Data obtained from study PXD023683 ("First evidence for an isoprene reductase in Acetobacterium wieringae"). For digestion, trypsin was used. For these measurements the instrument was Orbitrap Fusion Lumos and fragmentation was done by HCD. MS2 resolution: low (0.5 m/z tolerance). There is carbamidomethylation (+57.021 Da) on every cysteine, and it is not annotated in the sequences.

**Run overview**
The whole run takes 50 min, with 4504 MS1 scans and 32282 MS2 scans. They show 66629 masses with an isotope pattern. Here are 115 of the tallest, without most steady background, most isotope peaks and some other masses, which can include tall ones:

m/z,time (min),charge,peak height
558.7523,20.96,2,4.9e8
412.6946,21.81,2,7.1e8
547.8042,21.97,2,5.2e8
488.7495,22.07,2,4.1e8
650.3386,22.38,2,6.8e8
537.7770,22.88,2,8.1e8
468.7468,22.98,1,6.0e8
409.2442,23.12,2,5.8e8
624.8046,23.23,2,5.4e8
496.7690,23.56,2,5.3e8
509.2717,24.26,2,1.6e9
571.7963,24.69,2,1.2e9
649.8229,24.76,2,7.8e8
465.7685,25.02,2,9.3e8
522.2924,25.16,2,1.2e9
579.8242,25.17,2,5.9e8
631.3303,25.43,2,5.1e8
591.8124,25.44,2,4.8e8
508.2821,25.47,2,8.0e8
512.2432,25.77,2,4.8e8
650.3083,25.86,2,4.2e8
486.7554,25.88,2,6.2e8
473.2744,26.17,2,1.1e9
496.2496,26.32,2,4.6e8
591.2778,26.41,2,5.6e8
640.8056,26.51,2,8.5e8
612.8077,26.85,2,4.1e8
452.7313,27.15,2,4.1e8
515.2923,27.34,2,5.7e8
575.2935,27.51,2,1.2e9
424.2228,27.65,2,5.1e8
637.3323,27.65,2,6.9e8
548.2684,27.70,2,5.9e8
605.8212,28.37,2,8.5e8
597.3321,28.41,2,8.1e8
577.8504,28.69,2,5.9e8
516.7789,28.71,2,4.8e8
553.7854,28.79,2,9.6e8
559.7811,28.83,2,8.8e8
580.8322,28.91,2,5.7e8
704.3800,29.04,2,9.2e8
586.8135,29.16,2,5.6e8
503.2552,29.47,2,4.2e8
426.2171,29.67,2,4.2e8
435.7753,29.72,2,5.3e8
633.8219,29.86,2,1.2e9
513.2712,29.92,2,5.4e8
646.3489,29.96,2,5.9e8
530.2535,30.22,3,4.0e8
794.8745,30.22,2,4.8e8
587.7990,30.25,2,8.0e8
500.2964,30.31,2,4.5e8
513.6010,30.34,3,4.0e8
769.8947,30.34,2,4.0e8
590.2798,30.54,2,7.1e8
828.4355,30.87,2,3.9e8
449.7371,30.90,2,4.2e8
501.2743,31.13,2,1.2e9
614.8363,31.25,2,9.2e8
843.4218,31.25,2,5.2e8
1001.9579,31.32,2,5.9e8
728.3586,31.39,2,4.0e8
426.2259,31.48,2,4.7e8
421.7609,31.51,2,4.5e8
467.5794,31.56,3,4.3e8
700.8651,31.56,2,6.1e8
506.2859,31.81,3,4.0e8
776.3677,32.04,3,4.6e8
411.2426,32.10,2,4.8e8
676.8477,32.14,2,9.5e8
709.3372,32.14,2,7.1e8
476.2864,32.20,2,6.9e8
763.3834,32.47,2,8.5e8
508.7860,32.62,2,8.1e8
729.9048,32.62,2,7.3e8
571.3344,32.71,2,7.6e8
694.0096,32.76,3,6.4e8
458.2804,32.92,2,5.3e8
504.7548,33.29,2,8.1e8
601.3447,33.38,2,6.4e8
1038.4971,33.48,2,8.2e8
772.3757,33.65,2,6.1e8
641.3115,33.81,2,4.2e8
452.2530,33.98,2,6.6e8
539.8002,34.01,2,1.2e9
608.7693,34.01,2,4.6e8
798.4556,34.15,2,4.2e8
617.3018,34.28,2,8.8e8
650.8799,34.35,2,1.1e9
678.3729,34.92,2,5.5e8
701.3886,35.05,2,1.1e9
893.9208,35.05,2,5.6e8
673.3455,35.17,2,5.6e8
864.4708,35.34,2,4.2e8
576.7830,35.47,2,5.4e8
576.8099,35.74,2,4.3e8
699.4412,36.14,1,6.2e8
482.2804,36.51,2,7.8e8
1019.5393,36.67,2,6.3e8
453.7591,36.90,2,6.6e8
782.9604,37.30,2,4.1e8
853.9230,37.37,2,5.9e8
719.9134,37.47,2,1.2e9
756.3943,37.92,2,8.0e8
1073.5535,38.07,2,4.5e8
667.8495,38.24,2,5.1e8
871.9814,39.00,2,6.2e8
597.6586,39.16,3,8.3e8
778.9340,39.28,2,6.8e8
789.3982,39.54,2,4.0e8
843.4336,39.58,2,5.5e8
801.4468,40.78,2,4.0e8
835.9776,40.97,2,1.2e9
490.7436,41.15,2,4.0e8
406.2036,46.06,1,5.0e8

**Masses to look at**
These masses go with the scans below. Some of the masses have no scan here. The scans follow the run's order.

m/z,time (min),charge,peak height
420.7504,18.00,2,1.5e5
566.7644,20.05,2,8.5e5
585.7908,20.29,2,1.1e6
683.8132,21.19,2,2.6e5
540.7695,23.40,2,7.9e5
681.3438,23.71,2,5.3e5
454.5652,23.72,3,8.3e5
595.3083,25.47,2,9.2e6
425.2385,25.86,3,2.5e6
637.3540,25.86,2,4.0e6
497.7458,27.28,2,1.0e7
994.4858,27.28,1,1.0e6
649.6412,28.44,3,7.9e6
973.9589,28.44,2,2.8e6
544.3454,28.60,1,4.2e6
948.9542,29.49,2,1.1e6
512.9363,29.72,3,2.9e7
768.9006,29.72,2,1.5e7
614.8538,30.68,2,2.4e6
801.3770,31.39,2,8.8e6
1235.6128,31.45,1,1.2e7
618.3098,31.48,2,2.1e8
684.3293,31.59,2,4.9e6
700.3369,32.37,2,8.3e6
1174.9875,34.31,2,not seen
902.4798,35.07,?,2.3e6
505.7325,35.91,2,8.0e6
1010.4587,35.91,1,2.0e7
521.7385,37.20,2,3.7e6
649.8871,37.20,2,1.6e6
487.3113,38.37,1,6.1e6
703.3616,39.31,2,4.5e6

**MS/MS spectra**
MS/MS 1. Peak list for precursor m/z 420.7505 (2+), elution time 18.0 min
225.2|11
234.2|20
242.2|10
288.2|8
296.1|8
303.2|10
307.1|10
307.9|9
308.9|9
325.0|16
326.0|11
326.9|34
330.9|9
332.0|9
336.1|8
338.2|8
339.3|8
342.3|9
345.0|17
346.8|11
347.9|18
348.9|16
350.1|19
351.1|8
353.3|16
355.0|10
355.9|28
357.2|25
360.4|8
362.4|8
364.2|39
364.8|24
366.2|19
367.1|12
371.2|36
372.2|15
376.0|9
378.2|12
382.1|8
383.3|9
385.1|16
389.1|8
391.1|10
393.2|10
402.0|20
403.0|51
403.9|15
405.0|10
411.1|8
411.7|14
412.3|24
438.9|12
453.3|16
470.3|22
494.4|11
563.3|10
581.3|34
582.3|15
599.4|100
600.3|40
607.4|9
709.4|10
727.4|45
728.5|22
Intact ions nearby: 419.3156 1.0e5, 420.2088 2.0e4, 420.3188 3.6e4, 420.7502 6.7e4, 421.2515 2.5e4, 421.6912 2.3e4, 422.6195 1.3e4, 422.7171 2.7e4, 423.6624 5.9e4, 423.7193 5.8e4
Annotated peaks: 225.2 [b2-17], 234.2 [y2], 242.2 [b2], 353.3 [b3-18 or y3-18], 364.2 [y6^2+], 371.2 [y3 or b3], 411.7 [precursor-18^2+], 453.3 [b4-17 or y4-17], 470.3 [y4 or b4], 599.4 [y5], 600.3 [y5 13C], 607.4 [b5], 709.4 [y6-18], 727.4 [y6], 728.5 [y6 13C]
Sequences that fit:
* LKEVHSK (98%)

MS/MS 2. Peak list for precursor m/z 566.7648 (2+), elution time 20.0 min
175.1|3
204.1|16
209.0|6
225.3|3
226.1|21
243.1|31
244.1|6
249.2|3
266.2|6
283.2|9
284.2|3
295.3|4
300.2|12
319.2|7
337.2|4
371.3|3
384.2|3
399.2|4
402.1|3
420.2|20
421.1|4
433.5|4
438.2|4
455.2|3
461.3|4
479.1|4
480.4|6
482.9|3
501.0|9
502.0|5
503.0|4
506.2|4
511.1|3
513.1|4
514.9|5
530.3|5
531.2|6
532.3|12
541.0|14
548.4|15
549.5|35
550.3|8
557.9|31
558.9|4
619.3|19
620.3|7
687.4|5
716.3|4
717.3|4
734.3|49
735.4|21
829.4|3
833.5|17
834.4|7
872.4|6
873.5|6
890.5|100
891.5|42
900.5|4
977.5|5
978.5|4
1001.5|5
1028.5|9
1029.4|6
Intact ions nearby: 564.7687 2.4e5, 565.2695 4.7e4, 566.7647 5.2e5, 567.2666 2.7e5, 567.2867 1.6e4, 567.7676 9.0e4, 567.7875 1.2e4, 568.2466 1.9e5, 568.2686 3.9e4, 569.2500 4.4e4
Annotated peaks: 204.1 [y2], 225.3 [b2-18], 226.1 [b2-17], 243.1 [b2], 283.2 [b3-17], 300.2 [b3], 319.2 [y3], 371.3 [a4], 399.2 [b4], 402.1 [y4-18], 420.2 [y4], 421.1 [y4 13C], 501.0 [y10-18^2+], 530.3 [y5-18], 531.2 [y5-17], 548.4 [y5], 557.9 [precursor-18^2+], 619.3 [y6], 620.3 [y6 13C], 716.3 [y7-18], 734.3 [y7], 735.4 [y7 13C], 833.5 [y8], 834.4 [y8 13C], 872.4 [y9-18], 890.5 [y9], 891.5 [y9 13C], 1001.5 [y10-17]
Sequences that fit:
* NQGVDAQTDGK (99%)

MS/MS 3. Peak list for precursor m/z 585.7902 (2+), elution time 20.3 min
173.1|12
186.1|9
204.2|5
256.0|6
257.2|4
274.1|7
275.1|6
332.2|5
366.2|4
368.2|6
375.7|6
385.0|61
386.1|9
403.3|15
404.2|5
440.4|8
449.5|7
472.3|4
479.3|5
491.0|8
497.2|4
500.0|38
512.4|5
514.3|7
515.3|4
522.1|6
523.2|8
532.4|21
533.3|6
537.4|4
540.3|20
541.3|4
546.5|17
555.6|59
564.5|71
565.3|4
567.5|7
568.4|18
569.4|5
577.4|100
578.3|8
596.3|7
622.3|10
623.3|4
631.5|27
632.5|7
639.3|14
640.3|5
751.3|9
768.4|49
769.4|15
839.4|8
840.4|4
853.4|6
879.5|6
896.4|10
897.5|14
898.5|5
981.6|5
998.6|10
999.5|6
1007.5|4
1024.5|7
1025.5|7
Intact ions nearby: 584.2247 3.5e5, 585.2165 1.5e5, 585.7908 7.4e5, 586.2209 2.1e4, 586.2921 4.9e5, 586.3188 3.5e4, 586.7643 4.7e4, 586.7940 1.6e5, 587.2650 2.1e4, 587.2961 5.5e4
Annotated peaks: 173.1 [b1], 274.1 [b2], 332.2 [y3], 385.0 [y7^2+ or b6^2+], 403.3 [y4 or b3], 491.0 [y9-18^2+], 500.0 [y9^2+], 514.3 [y5-18], 523.2 [b4-17], 532.4 [y5], 533.3 [y5 13C], 540.3 [b4], 541.3 [b4 13C], 631.5 [y6], 632.5 [y6 13C], 639.3 [b5], 640.3 [b5 13C], 768.4 [y7 or b6], 839.4 [b7], 840.4 [b7 13C], 879.5 [y8-18], 896.4 [b8], 897.5 [y8], 898.5 [y8 13C], 981.6 [y9-17], 998.6 [y9], 999.5 [y9 13C], 1007.5 [b9-17], 1024.5 [b9]
Sequences that fit:
* (+43.01)-ETEHVEAGKK (90%)

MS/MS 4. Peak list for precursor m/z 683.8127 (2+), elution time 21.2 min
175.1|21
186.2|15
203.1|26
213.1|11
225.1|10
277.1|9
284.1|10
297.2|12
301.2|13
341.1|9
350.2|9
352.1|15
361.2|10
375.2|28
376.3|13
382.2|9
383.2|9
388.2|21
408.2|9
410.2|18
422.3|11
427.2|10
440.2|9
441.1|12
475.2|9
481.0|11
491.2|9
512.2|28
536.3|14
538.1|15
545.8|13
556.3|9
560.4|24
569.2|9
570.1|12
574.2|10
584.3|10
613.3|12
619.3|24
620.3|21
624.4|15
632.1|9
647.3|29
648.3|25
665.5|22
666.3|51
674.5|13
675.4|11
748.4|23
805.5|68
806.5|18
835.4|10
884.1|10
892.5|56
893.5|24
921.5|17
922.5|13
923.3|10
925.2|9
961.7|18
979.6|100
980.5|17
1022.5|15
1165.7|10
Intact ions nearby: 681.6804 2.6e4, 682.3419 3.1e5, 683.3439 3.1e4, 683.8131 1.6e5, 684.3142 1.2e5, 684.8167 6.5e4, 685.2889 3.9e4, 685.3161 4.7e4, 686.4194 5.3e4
Annotated peaks: 175.1 [a2 or y1], 203.1 [b2], 375.2 [y3 or y7^2+], 388.2 [b4], 475.2 [b5], 560.4 [y5], 619.3 [b7], 647.3 [y6], 748.4 [y7], 805.5 [y8], 806.5 [y8 13C], 892.5 [y9], 893.5 [y9 13C], 979.6 [y10], 980.5 [y10 13C]
Sequences that fit:
* SDGQSSGTSGQSLR (99%)

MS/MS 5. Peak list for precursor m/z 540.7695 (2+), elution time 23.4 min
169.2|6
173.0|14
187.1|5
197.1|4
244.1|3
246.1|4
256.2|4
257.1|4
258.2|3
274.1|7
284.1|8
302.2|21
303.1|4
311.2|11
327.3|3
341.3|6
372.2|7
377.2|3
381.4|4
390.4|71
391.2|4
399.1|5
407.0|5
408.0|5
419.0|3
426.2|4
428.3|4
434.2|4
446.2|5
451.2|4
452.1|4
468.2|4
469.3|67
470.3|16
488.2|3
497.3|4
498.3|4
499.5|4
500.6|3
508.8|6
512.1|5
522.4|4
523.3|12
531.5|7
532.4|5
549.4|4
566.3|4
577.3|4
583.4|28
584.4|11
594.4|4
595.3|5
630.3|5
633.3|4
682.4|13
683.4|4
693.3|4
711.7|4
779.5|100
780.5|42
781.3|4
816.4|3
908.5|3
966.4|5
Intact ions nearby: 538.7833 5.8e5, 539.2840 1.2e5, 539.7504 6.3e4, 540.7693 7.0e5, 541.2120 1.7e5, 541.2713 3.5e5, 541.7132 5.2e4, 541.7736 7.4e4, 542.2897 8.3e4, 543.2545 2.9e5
Annotated peaks: 173.0 [b2], 274.1 [a3], 284.1 [b3-18], 302.2 [b3], 372.2 [y3], 390.4 [y7^2+], 399.1 [b4], 469.3 [y4], 470.3 [y4 13C], 498.3 [b5], 566.3 [y5-17], 583.4 [y5], 584.4 [y5 13C], 595.3 [b6-17], 682.4 [y6], 683.4 [y6 13C], 779.5 [y7], 780.5 [y7 13C], 908.5 [y8]
Sequences that fit:
* DGEPVNPPQK (99%)

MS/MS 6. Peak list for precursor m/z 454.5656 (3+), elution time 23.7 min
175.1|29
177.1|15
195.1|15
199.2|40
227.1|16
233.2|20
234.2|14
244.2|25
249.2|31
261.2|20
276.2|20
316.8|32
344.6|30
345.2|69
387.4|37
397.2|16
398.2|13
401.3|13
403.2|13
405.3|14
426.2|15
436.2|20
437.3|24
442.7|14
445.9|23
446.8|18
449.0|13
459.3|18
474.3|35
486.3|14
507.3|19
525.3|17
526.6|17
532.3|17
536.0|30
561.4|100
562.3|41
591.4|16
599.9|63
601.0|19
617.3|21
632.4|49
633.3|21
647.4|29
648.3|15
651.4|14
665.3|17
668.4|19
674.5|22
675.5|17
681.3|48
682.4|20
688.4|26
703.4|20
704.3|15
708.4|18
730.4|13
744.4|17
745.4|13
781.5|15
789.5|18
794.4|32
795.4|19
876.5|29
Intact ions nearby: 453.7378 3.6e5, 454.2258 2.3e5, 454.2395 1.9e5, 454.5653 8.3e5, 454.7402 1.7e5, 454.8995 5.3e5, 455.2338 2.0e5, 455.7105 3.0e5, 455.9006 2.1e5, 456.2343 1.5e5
Annotated peaks: 175.1 [y1], 344.6 [b6^2+], 345.2 [y3], 401.3 [b7^2+], 474.3 [y4], 486.3 [b4], 507.3 [y9^2+], 536.0 [y10^2+], 561.4 [y5], 562.3 [y5 13C], 599.9 [y11^2+], 674.5 [y6], 688.4 [b6], 789.5 [y7], 876.5 [y8]
Sequences that fit:
* YKGHSDISEGLR (99%)

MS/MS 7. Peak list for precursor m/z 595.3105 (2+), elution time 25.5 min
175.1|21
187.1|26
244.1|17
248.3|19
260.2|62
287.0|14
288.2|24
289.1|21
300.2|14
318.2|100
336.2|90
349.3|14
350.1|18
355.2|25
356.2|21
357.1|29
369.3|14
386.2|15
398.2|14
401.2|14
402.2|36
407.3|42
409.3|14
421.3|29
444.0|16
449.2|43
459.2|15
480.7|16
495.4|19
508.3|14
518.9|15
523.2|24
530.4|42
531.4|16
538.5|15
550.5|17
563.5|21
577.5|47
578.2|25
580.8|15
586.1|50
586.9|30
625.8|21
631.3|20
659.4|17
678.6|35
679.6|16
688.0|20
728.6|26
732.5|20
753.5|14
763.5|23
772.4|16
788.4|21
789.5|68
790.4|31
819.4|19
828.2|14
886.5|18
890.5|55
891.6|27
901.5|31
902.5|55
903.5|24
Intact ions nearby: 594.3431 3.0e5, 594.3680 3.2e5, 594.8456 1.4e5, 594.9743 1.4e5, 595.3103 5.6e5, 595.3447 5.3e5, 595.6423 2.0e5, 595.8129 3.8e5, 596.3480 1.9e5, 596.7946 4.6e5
Annotated peaks: 175.1 [y1], 187.1 [b2], 288.2 [y2], 300.2 [b3], 401.2 [b4], 402.2 [y4], 530.4 [y5], 531.4 [y5 13C], 586.1 [precursor-18^2+], 631.3 [y6], 732.5 [y7], 772.4 [y8-17], 788.4 [b8], 789.5 [y8], 790.4 [y8 13C], 890.5 [y9], 891.6 [y9 13C], 902.5 [b10], 903.5 [b10 13C]
Sequences that fit:
* GEITGTTQGGLR (99%)

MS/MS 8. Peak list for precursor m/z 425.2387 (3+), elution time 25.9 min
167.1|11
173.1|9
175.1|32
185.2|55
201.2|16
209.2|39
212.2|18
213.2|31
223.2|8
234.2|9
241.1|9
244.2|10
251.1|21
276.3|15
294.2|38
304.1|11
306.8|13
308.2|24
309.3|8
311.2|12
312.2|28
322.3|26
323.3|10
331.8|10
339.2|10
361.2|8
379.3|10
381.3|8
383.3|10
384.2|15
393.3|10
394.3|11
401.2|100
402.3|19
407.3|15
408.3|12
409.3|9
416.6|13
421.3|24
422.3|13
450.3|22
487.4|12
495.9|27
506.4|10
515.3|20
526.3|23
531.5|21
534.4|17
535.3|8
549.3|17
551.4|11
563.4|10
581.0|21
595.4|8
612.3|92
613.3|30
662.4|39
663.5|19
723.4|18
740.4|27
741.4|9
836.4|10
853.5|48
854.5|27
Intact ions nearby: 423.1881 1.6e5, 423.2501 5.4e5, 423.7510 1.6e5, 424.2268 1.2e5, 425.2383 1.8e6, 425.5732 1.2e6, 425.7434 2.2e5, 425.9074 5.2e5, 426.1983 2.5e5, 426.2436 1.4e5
Annotated peaks: 175.1 [y1], 185.2 [a2], 213.2 [b2], 304.1 [y2], 306.8 [y5^2+], 331.8 [b6^2+], 384.2 [y3-17], 393.3 [a4], 401.2 [y3], 402.3 [y3 13C], 421.3 [b4], 495.9 [y8^2+], 515.3 [y4], 531.5 [y9^2+], 534.4 [b5], 581.0 [y10^2+], 612.3 [y5], 613.3 [y5 13C], 662.4 [b6], 663.5 [b6 13C], 740.4 [y6], 741.4 [y6 13C], 853.5 [y7], 854.5 [y7 13C]
Sequences that fit:
* LVAHLQPNPER (99%)

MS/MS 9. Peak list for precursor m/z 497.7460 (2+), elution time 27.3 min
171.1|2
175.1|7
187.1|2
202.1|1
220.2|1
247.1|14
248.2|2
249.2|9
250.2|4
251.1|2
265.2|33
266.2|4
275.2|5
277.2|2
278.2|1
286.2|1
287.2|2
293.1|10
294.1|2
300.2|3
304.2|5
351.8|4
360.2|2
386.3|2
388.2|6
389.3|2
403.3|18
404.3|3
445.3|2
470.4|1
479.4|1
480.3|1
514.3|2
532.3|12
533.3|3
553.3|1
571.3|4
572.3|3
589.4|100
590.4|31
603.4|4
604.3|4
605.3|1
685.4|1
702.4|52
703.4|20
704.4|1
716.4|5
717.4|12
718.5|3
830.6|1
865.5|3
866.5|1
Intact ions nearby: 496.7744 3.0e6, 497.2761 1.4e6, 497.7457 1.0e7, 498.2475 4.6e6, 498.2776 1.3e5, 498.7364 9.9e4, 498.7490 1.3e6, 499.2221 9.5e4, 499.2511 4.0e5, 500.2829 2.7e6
Annotated peaks: 175.1 [y1], 265.2 [a2], 275.2 [b2-18], 293.1 [b2], 304.2 [y2], 351.8 [y6^2+], 386.3 [y3-17], 388.2 [b3-18], 389.3 [b3-18 13C], 403.3 [y3], 404.3 [y3 13C], 445.3 [b4-18], 532.3 [y4], 533.3 [y4 13C], 571.3 [y5-18], 589.4 [y5], 590.4 [y5 13C], 702.4 [y6], 703.4 [y6 13C], 865.5 [y7], 866.5 [y7 13C]
Sequences that fit:
* EYLGEVER (99%)

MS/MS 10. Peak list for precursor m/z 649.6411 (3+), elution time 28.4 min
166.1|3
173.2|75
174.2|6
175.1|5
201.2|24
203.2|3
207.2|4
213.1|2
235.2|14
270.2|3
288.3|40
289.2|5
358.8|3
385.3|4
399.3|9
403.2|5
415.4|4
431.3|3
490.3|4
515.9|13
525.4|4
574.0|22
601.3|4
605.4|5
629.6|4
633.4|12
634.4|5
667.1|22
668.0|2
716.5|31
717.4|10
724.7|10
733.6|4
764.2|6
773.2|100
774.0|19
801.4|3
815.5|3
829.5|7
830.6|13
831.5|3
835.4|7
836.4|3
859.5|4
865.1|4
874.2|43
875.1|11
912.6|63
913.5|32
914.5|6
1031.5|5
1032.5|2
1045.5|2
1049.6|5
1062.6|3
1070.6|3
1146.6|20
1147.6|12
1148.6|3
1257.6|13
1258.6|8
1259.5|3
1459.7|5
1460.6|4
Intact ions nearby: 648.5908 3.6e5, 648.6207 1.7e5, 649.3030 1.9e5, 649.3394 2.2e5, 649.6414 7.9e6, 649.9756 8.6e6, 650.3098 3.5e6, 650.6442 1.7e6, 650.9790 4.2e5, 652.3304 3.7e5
Annotated peaks: 173.2 [a2], 201.2 [b2], 288.3 [y2], 358.8 [y6^2+], 490.3 [y4], 515.9 [y14^3+], 525.4 [y9^2+], 574.0 [y10^2+], 601.3 [y5-18], 667.1 [y12^2+], 716.5 [y6], 717.4 [y6 13C], 724.7 [y13^2+], 773.2 [y14^2+ or b15^2+], 801.4 [b8], 815.5 [y7], 830.6 [y15^2+ or b16^2+], 874.2 [y16^2+], 912.6 [y8], 913.5 [y8 13C], 1049.6 [y9], 1146.6 [y10], 1147.6 [y10 13C]
Sequences that fit:
* SLSDPDGEPHPVPESDLR (99%)

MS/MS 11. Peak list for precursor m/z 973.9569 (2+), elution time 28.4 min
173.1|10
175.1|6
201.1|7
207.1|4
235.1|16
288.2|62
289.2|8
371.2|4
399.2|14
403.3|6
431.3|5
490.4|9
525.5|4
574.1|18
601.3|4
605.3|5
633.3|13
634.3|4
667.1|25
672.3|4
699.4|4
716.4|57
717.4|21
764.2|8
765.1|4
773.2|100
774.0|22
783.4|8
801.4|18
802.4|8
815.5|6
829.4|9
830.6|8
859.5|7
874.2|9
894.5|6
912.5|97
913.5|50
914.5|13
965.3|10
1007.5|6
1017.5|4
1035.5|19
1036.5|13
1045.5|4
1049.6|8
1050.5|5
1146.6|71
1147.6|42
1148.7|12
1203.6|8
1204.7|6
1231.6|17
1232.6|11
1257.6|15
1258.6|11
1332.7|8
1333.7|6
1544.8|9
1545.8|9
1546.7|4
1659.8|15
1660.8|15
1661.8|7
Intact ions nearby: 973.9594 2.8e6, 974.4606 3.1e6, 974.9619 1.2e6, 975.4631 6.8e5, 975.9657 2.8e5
Same neutral mass as scan 10, at another charge and at about the same time. The peaks in common include scan 10's y7, y8, y9, y9^2+, y10, y10^2+, y12^2+ and y16^2+.
Annotated peaks: 173.1 [a2], 175.1 [y1], 201.1 [b2], 288.2 [y2 or b3], 490.4 [y4], 525.5 [y9^2+], 574.1 [y10^2+], 601.3 [y5-18], 667.1 [y12^2+], 672.3 [b7], 699.4 [y6-17], 716.4 [y6], 717.4 [y6 13C], 764.2 [y14-18^2+ or b15-18^2+], 773.2 [y14^2+ or b15^2+], 783.4 [b8-18], 801.4 [b8], 802.4 [b8 13C], 815.5 [y7], 874.2 [y16^2+], 894.5 [y8-18], 912.5 [y8], 913.5 [y8 13C], 965.3 [precursor-18^2+], 1007.5 [a10], 1017.5 [b10-18], 1035.5 [b10], 1036.5 [b10 13C], 1049.6 [y9], 1050.5 [y9 13C], 1146.6 [y10], 1147.6 [y10 13C], 1203.6 [a12], 1231.6 [b12], 1232.6 [b12 13C], 1257.6 [y11-18], 1258.6 [y11-18 13C], 1332.7 [y12], 1333.7 [y12 13C], 1544.8 [y14], 1545.8 [y14 13C], 1659.8 [y15 or b16]
Sequences that fit:
* SLSDPDGEPHPVPESDLR (99%)

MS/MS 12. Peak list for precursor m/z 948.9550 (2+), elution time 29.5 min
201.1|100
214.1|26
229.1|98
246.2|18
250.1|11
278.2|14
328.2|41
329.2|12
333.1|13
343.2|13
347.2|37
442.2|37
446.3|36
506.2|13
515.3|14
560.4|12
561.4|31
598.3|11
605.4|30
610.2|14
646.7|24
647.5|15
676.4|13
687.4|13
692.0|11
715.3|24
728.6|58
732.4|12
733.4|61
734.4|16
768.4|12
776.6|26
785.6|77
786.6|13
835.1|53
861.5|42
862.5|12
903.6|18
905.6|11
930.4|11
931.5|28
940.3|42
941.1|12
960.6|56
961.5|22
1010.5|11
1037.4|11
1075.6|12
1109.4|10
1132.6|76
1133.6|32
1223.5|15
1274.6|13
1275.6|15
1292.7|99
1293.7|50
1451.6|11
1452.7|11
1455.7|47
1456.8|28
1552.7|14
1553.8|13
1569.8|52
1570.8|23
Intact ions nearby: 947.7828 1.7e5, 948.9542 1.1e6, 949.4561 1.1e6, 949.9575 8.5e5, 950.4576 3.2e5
Annotated peaks: 201.1 [a2], 229.1 [b2], 246.2 [y2], 328.2 [b3], 347.2 [y3], 442.2 [b4], 446.3 [y4], 561.4 [y5], 605.4 [b5], 676.4 [y6], 715.3 [y7-18], 728.6 [y13^2+], 733.4 [y7], 734.4 [y7 13C], 785.6 [y14^2+], 835.1 [y15^2+], 861.5 [y8], 862.5 [y8 13C], 940.3 [precursor-18^2+], 960.6 [y9], 961.5 [y9 13C], 1075.6 [y10], 1132.6 [y11], 1133.6 [y11 13C], 1274.6 [y12-18], 1275.6 [y12-17], 1292.7 [y12], 1293.7 [y12 13C], 1451.6 [b13], 1452.7 [b13 13C], 1455.7 [y13], 1456.8 [y13 13C], 1552.7 [y14-17], 1553.8 [y14-17 13C], 1569.8 [y14], 1570.8 [y14 13C]
Sequences that fit:
* DIVNYCGDVKGDDVTVK (99%)

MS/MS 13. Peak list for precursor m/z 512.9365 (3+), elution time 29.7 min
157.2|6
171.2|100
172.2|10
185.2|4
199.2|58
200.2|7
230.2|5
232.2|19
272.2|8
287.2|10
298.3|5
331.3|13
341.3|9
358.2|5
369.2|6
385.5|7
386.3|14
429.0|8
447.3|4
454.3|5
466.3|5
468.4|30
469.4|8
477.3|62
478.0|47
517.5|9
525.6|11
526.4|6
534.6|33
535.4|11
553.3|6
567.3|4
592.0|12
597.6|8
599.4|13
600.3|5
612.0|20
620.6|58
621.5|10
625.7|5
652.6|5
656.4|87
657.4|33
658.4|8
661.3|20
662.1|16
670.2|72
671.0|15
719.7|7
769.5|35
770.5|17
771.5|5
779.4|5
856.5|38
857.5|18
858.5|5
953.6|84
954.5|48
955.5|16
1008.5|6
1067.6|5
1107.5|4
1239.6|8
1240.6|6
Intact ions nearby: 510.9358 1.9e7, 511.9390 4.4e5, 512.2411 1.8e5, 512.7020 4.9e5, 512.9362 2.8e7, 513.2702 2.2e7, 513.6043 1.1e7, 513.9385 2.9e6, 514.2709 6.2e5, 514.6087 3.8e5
Annotated peaks: 157.2 [y1-18], 171.2 [a2], 199.2 [b2], 232.2 [y2], 298.3 [b3], 331.3 [y3], 341.3 [b7^2+], 385.5 [y7^2+], 429.0 [y8^2+], 468.4 [y4], 469.4 [y4 13C], 477.3 [y9^2+], 525.6 [y10-18^2+], 534.6 [y10^2+], 567.3 [b6-17], 592.0 [y11^2+], 599.4 [y5], 600.3 [y5 13C], 620.6 [y12^2+], 656.4 [y6], 657.4 [y6 13C], 670.2 [y13^2+], 719.7 [y14^2+], 769.5 [y7], 770.5 [y7 13C], 856.5 [y8], 857.5 [y8 13C], 953.6 [y9], 954.5 [y9 13C], 1067.6 [y10], 1239.6 [y12], 1240.6 [y12 13C]
Sequences that fit:
* VVVGDNPSLGMHVGR (99%)

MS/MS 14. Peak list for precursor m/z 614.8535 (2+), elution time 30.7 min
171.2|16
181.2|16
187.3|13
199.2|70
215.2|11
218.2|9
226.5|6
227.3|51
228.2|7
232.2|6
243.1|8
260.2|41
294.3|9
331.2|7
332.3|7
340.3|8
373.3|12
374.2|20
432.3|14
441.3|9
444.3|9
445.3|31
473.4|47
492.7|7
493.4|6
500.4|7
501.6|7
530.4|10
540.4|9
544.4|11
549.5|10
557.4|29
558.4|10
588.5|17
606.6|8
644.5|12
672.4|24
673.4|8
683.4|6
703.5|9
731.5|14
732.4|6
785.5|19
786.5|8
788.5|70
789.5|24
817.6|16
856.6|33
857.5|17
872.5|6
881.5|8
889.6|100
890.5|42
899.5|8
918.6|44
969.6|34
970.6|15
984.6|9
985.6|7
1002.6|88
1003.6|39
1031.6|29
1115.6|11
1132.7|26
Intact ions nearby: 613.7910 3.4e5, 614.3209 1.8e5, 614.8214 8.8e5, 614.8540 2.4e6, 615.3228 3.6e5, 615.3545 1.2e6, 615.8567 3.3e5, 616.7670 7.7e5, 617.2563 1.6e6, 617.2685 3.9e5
Annotated peaks: 199.2 [a2], 215.2 [y2-17], 227.3 [b2], 232.2 [y2], 340.3 [b3], 441.3 [b4], 445.3 [y9^2+], 473.4 [y4], 492.7 [y10-18^2+], 530.4 [y5], 549.5 [y11-18^2+], 557.4 [a6], 644.5 [y6], 731.5 [y7], 732.4 [y7 13C], 788.5 [y8], 789.5 [y8 13C], 872.5 [y9-17], 889.6 [y9], 890.5 [y9 13C], 984.6 [y10-18], 1002.6 [y10], 1003.6 [y10 13C], 1115.6 [y11]
Sequences that fit:
* ILLTGSNGQLGR (99%)

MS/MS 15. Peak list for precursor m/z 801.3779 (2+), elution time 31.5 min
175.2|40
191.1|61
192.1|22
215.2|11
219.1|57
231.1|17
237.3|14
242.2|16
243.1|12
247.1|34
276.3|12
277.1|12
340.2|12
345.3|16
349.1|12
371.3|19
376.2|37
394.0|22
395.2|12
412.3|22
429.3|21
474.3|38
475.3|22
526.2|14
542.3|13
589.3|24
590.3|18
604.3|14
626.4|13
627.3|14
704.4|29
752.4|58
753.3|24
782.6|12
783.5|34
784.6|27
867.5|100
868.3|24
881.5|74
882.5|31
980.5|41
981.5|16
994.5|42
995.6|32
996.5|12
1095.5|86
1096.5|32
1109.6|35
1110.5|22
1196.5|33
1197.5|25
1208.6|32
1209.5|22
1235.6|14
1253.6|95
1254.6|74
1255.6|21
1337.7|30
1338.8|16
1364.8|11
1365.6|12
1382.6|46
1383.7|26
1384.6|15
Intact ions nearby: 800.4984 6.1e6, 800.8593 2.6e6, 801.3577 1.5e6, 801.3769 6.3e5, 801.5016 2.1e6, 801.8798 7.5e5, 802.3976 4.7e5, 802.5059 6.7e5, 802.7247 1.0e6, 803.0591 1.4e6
Annotated peaks: 175.2 [y1], 237.3 [a2], 247.1 [b2-18], 276.3 [y2], 376.2 [b3-18], 475.3 [y4], 590.3 [y5], 604.3 [b5-18], 704.4 [y6], 867.5 [y7], 868.3 [y7 13C], 980.5 [y8], 981.5 [y8 13C], 994.5 [b8-18], 995.6 [b8-18 13C], 1095.5 [y9], 1096.5 [y9 13C], 1109.6 [b9-18], 1208.6 [y10], 1209.5 [y10 13C], 1337.7 [y11], 1338.8 [y11 13C]
Sequences that fit:
* YTEIDIYNDAQTR (99%)

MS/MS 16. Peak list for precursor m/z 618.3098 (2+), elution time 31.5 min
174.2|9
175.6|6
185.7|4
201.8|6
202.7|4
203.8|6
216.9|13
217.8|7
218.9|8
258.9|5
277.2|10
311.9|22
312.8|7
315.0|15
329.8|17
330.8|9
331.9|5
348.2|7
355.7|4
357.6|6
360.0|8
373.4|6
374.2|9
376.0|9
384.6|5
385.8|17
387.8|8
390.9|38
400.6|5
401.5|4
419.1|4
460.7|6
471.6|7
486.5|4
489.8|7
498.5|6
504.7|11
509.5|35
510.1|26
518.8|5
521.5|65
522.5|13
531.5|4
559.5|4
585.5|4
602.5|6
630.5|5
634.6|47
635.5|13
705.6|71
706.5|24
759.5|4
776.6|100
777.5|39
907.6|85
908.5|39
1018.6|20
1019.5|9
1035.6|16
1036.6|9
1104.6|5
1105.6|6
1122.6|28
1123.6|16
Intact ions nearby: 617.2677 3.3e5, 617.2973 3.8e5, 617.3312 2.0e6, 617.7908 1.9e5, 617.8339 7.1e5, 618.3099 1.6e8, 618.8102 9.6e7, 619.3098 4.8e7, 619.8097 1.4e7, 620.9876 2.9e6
Annotated peaks: 373.4 [y3-17], 509.5 [y9-18^2+], 521.5 [y4], 522.5 [y4 13C], 531.5 [b5], 585.5 [b6-17], 602.5 [b6], 634.6 [y5], 635.5 [y5 13C], 705.6 [y6], 706.5 [y6 13C], 759.5 [y7-17], 776.6 [y7], 777.5 [y7 13C], 907.6 [y8], 908.5 [y8 13C], 1018.6 [y9-17], 1019.5 [y9-17 13C], 1035.6 [y9], 1036.6 [y9 13C], 1104.6 [y10-18], 1122.6 [y10], 1123.6 [y10 13C]
Sequences that fit:
* LSQMAAIMNEK (99%)

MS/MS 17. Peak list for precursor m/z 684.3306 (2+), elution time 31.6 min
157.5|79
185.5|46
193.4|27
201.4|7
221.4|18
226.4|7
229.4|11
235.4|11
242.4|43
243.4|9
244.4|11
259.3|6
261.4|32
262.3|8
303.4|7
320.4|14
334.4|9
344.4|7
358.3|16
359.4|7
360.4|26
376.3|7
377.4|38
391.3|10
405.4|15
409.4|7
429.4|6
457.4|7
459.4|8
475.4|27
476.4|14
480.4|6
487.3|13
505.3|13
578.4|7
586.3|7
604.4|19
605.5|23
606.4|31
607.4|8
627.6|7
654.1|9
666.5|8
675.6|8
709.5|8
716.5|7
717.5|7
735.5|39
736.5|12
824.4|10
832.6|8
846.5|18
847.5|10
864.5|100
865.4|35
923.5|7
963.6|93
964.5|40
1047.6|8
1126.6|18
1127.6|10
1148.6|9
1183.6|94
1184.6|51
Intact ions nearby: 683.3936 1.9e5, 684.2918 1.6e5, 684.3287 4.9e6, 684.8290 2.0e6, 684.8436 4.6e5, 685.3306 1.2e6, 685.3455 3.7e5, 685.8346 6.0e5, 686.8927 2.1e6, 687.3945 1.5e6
Annotated peaks: 157.5 [a2], 185.5 [b2], 242.4 [b3], 261.4 [y2], 360.4 [y3], 377.4 [a4], 405.4 [b4], 457.4 [y4-18], 475.4 [y4], 605.5 [a6], 606.4 [y5], 607.4 [y5 13C], 675.6 [precursor-18^2+], 735.5 [y6], 736.5 [y6 13C], 846.5 [y7-18], 864.5 [y7], 865.4 [y7 13C], 963.6 [y8], 964.5 [y8 13C], 1126.6 [y9], 1127.6 [y9 13C], 1183.6 [y10], 1184.6 [y10 13C]
Sequences that fit:
* ALGYVEEMDVNK (99%)

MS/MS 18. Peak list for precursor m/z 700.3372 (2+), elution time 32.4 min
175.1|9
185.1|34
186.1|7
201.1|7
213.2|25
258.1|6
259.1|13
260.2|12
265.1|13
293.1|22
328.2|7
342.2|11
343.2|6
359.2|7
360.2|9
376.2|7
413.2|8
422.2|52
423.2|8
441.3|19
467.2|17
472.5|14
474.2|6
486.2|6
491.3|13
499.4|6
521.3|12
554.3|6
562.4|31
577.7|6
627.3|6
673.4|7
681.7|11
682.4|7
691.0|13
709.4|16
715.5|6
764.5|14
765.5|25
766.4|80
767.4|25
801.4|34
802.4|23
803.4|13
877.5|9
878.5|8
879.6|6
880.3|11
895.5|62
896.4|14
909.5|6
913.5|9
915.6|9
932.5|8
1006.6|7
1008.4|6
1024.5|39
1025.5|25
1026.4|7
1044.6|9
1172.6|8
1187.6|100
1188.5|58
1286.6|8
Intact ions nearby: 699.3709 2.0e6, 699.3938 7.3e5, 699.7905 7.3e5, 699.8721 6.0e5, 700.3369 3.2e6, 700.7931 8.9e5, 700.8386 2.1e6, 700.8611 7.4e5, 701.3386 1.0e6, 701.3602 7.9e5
Annotated peaks: 175.1 [y1], 185.1 [a2], 213.2 [b2], 342.2 [y3-18], 360.2 [y3], 376.2 [b3], 491.3 [y4], 562.4 [y5], 673.4 [b6-18], 709.4 [y6], 766.4 [y7], 767.4 [y7 13C], 877.5 [y8-18], 895.5 [y8], 896.4 [y8 13C], 909.5 [b8], 1006.6 [y9-18], 1024.5 [y9], 1025.5 [y9 13C], 1187.6 [y10], 1188.5 [y10 13C], 1286.6 [y11]
Sequences that fit:
* IVYEEGFAMANR (99%)

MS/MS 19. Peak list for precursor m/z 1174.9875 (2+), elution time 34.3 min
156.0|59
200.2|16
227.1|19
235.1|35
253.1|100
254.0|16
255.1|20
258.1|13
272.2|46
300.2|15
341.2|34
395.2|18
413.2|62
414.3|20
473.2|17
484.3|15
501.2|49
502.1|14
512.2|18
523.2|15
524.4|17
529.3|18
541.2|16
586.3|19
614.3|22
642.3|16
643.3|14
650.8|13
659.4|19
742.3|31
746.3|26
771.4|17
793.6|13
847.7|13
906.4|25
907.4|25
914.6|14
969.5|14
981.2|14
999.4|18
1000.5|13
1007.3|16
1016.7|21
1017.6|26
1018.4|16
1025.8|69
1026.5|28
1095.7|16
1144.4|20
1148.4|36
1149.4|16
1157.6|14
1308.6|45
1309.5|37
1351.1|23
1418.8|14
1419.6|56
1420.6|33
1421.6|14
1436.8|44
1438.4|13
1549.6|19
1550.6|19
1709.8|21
Annotated peaks: 156.0 [y1], 235.1 [y2-18], 253.1 [y2], 272.2 [a2], 300.2 [b2], 395.2 [y3-18], 413.2 [y3], 414.3 [y3 13C], 512.2 [y4], 659.4 [y5], 746.3 [y6], 906.4 [y7], 1025.8 [y16^2+], 1148.4 [y9], 1149.4 [y9 13C], 1308.6 [y10], 1309.5 [y10 13C], 1436.8 [y11], 1549.6 [y12], 1550.6 [y12 13C], 1709.8 [y13]
Sequences that fit:
* WIPENCIQCNQCSFVCPH (99%)

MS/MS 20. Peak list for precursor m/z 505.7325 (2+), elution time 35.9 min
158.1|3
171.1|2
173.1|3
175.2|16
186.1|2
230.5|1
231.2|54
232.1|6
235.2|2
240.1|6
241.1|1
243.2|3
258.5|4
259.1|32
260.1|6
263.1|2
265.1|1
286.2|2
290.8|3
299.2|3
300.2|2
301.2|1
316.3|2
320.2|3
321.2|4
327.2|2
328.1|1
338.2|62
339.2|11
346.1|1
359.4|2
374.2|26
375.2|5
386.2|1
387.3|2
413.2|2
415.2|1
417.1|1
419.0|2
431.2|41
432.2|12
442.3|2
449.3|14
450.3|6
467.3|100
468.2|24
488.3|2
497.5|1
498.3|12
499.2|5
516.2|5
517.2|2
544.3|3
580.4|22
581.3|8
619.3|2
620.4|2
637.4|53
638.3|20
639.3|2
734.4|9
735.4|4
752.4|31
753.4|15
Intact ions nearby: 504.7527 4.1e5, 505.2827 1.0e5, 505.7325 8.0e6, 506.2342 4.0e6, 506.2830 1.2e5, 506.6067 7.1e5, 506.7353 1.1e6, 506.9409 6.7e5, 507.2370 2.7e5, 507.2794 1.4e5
Annotated peaks: 158.1 [y1-17], 175.2 [y1], 231.2 [a2], 259.1 [b2], 290.8 [y4^2+], 320.2 [y2-18], 321.2 [y2-17], 338.2 [y2], 374.2 [b3], 375.2 [b3 13C], 431.2 [b4], 432.2 [b4 13C], 449.3 [y3-18], 467.3 [y3], 468.2 [y3 13C], 516.2 [a5], 544.3 [b5], 580.4 [y4], 581.3 [y4 13C], 619.3 [y5-18], 637.4 [y5], 638.3 [y5 13C], 734.4 [y6-18], 752.4 [y6], 753.4 [y6 13C]
Sequences that fit:
* (-17.03)-QFDGLEYR (99%)

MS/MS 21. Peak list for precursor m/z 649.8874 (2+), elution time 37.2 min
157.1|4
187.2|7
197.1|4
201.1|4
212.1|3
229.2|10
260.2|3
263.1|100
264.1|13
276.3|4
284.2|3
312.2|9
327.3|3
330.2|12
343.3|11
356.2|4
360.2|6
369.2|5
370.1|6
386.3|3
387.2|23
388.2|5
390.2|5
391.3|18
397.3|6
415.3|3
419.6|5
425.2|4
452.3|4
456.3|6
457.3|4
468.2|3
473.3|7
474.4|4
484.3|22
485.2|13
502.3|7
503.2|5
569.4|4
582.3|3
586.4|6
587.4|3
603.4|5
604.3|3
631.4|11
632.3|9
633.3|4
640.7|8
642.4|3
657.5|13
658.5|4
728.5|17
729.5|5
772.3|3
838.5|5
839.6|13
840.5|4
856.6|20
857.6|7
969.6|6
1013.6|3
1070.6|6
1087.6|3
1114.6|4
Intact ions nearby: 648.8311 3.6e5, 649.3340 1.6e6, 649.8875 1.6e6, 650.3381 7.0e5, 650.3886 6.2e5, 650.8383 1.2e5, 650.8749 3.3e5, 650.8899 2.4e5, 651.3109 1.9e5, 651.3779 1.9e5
Annotated peaks: 201.1 [a2], 229.2 [b2], 312.2 [b3-18], 330.2 [b3], 343.3 [y3-17], 360.2 [y3], 415.3 [a4], 425.2 [b4-18], 456.3 [y4-17], 473.3 [y4], 569.4 [y5-17], 586.4 [y5], 642.4 [b6], 657.5 [y6], 658.5 [y6 13C], 728.5 [y7], 729.5 [y7 13C], 838.5 [y8-18], 839.6 [y8-17], 840.5 [y8-17 13C], 856.6 [y8], 857.6 [y8 13C], 969.6 [y9], 1070.6 [y10]
Sequences that fit:
* LDTIQAAILNVK (99%)

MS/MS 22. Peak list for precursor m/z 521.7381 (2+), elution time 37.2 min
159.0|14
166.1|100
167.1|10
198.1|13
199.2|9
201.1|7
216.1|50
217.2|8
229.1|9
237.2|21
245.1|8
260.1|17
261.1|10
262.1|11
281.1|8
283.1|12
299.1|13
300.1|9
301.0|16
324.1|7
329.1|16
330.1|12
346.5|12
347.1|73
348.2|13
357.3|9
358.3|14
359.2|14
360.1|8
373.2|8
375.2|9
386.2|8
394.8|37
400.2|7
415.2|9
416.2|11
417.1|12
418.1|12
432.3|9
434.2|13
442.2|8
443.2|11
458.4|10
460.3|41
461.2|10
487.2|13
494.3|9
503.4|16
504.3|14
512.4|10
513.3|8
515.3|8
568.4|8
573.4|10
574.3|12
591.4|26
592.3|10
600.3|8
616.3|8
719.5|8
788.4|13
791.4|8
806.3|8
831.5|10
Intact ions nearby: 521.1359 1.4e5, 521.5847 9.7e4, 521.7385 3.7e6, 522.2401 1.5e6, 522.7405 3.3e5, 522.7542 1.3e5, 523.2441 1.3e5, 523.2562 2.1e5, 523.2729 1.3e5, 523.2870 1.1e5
Annotated peaks: 166.1 [y1], 198.1 [b2-18], 216.1 [b2], 237.2 [y2], 324.1 [y3], 329.1 [b3-18], 347.1 [b3], 434.2 [y4-18], 443.2 [b4-17], 460.3 [b4], 461.2 [b4 13C], 573.4 [b5-18], 574.3 [b5-17], 591.4 [b5], 592.3 [b5 13C], 719.5 [b6], 788.4 [b7-18], 806.3 [b7]
Sequences that fit:
* TNMIMQSAF (99%)

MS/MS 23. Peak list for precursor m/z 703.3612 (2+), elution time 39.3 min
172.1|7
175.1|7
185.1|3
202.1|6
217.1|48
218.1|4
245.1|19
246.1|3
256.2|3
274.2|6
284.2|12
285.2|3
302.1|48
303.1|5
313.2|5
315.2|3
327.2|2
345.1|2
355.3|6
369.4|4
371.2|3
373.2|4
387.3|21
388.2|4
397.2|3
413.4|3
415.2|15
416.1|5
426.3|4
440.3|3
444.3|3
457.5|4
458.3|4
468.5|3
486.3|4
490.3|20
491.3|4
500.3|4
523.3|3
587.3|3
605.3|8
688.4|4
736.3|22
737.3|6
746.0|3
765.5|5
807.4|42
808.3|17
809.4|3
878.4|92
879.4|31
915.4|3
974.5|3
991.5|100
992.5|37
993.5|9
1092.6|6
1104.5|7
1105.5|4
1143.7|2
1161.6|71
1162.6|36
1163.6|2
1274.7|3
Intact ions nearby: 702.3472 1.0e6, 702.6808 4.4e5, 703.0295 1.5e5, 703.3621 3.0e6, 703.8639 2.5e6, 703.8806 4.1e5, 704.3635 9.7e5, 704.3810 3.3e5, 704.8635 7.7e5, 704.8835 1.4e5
Annotated peaks: 175.1 [y1], 217.1 [a2], 245.1 [b2], 256.2 [y2-18], 284.2 [b3-18], 302.1 [b3], 387.3 [a4], 397.2 [b4-18], 415.2 [b4], 416.1 [b4 13C], 490.3 [y4], 491.3 [y4 13C], 500.3 [a5], 587.3 [y5-18], 605.3 [y5], 736.3 [y6], 737.3 [y6 13C], 807.4 [y7], 808.3 [y7 13C], 878.4 [y8], 879.4 [y8 13C], 974.5 [y9-17], 991.5 [y9], 992.5 [y9 13C], 1143.7 [y11-18], 1161.6 [y11], 1162.6 [y11 13C], 1274.7 [y12]
Sequences that fit:
* MIGIIAAMDSEVR (99%)

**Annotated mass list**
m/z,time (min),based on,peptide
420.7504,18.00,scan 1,LKEVHSK
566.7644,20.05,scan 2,NQGVDAQTDGK
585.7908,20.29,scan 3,(+43.01)-ETEHVEAGKK
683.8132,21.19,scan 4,SDGQSSGTSGQSLR
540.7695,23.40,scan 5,DGEPVNPPQK
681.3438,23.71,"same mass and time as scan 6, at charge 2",YKGHSDISEGLR
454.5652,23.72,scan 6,YKGHSDISEGLR
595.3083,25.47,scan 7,GEITGTTQGGLR
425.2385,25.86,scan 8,LVAHLQPNPER
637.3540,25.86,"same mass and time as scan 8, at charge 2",LVAHLQPNPER
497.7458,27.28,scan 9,EYLGEVER
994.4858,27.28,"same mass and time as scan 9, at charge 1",EYLGEVER
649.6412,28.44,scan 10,SLSDPDGEPHPVPESDLR
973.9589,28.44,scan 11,SLSDPDGEPHPVPESDLR
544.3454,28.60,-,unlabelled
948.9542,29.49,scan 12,DIVNYCGDVKGDDVTVK
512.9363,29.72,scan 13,VVVGDNPSLGMHVGR
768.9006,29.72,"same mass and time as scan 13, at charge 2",VVVGDNPSLGMHVGR
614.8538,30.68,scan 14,ILLTGSNGQLGR
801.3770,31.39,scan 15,YTEIDIYNDAQTR
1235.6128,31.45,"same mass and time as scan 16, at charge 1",LSQMAAIMNEK
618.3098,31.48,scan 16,LSQMAAIMNEK
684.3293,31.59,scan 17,ALGYVEEMDVNK
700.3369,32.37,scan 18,IVYEEGFAMANR
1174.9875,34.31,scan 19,WIPENCIQCNQCSFVCPH
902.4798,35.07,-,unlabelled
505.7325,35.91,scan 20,(-17.03)-QFDGLEYR
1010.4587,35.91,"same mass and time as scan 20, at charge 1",(-17.03)-QFDGLEYR
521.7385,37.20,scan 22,TNMIMQSAF
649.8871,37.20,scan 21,LDTIQAAILNVK
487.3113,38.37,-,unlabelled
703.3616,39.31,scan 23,MIGIIAAMDSEVR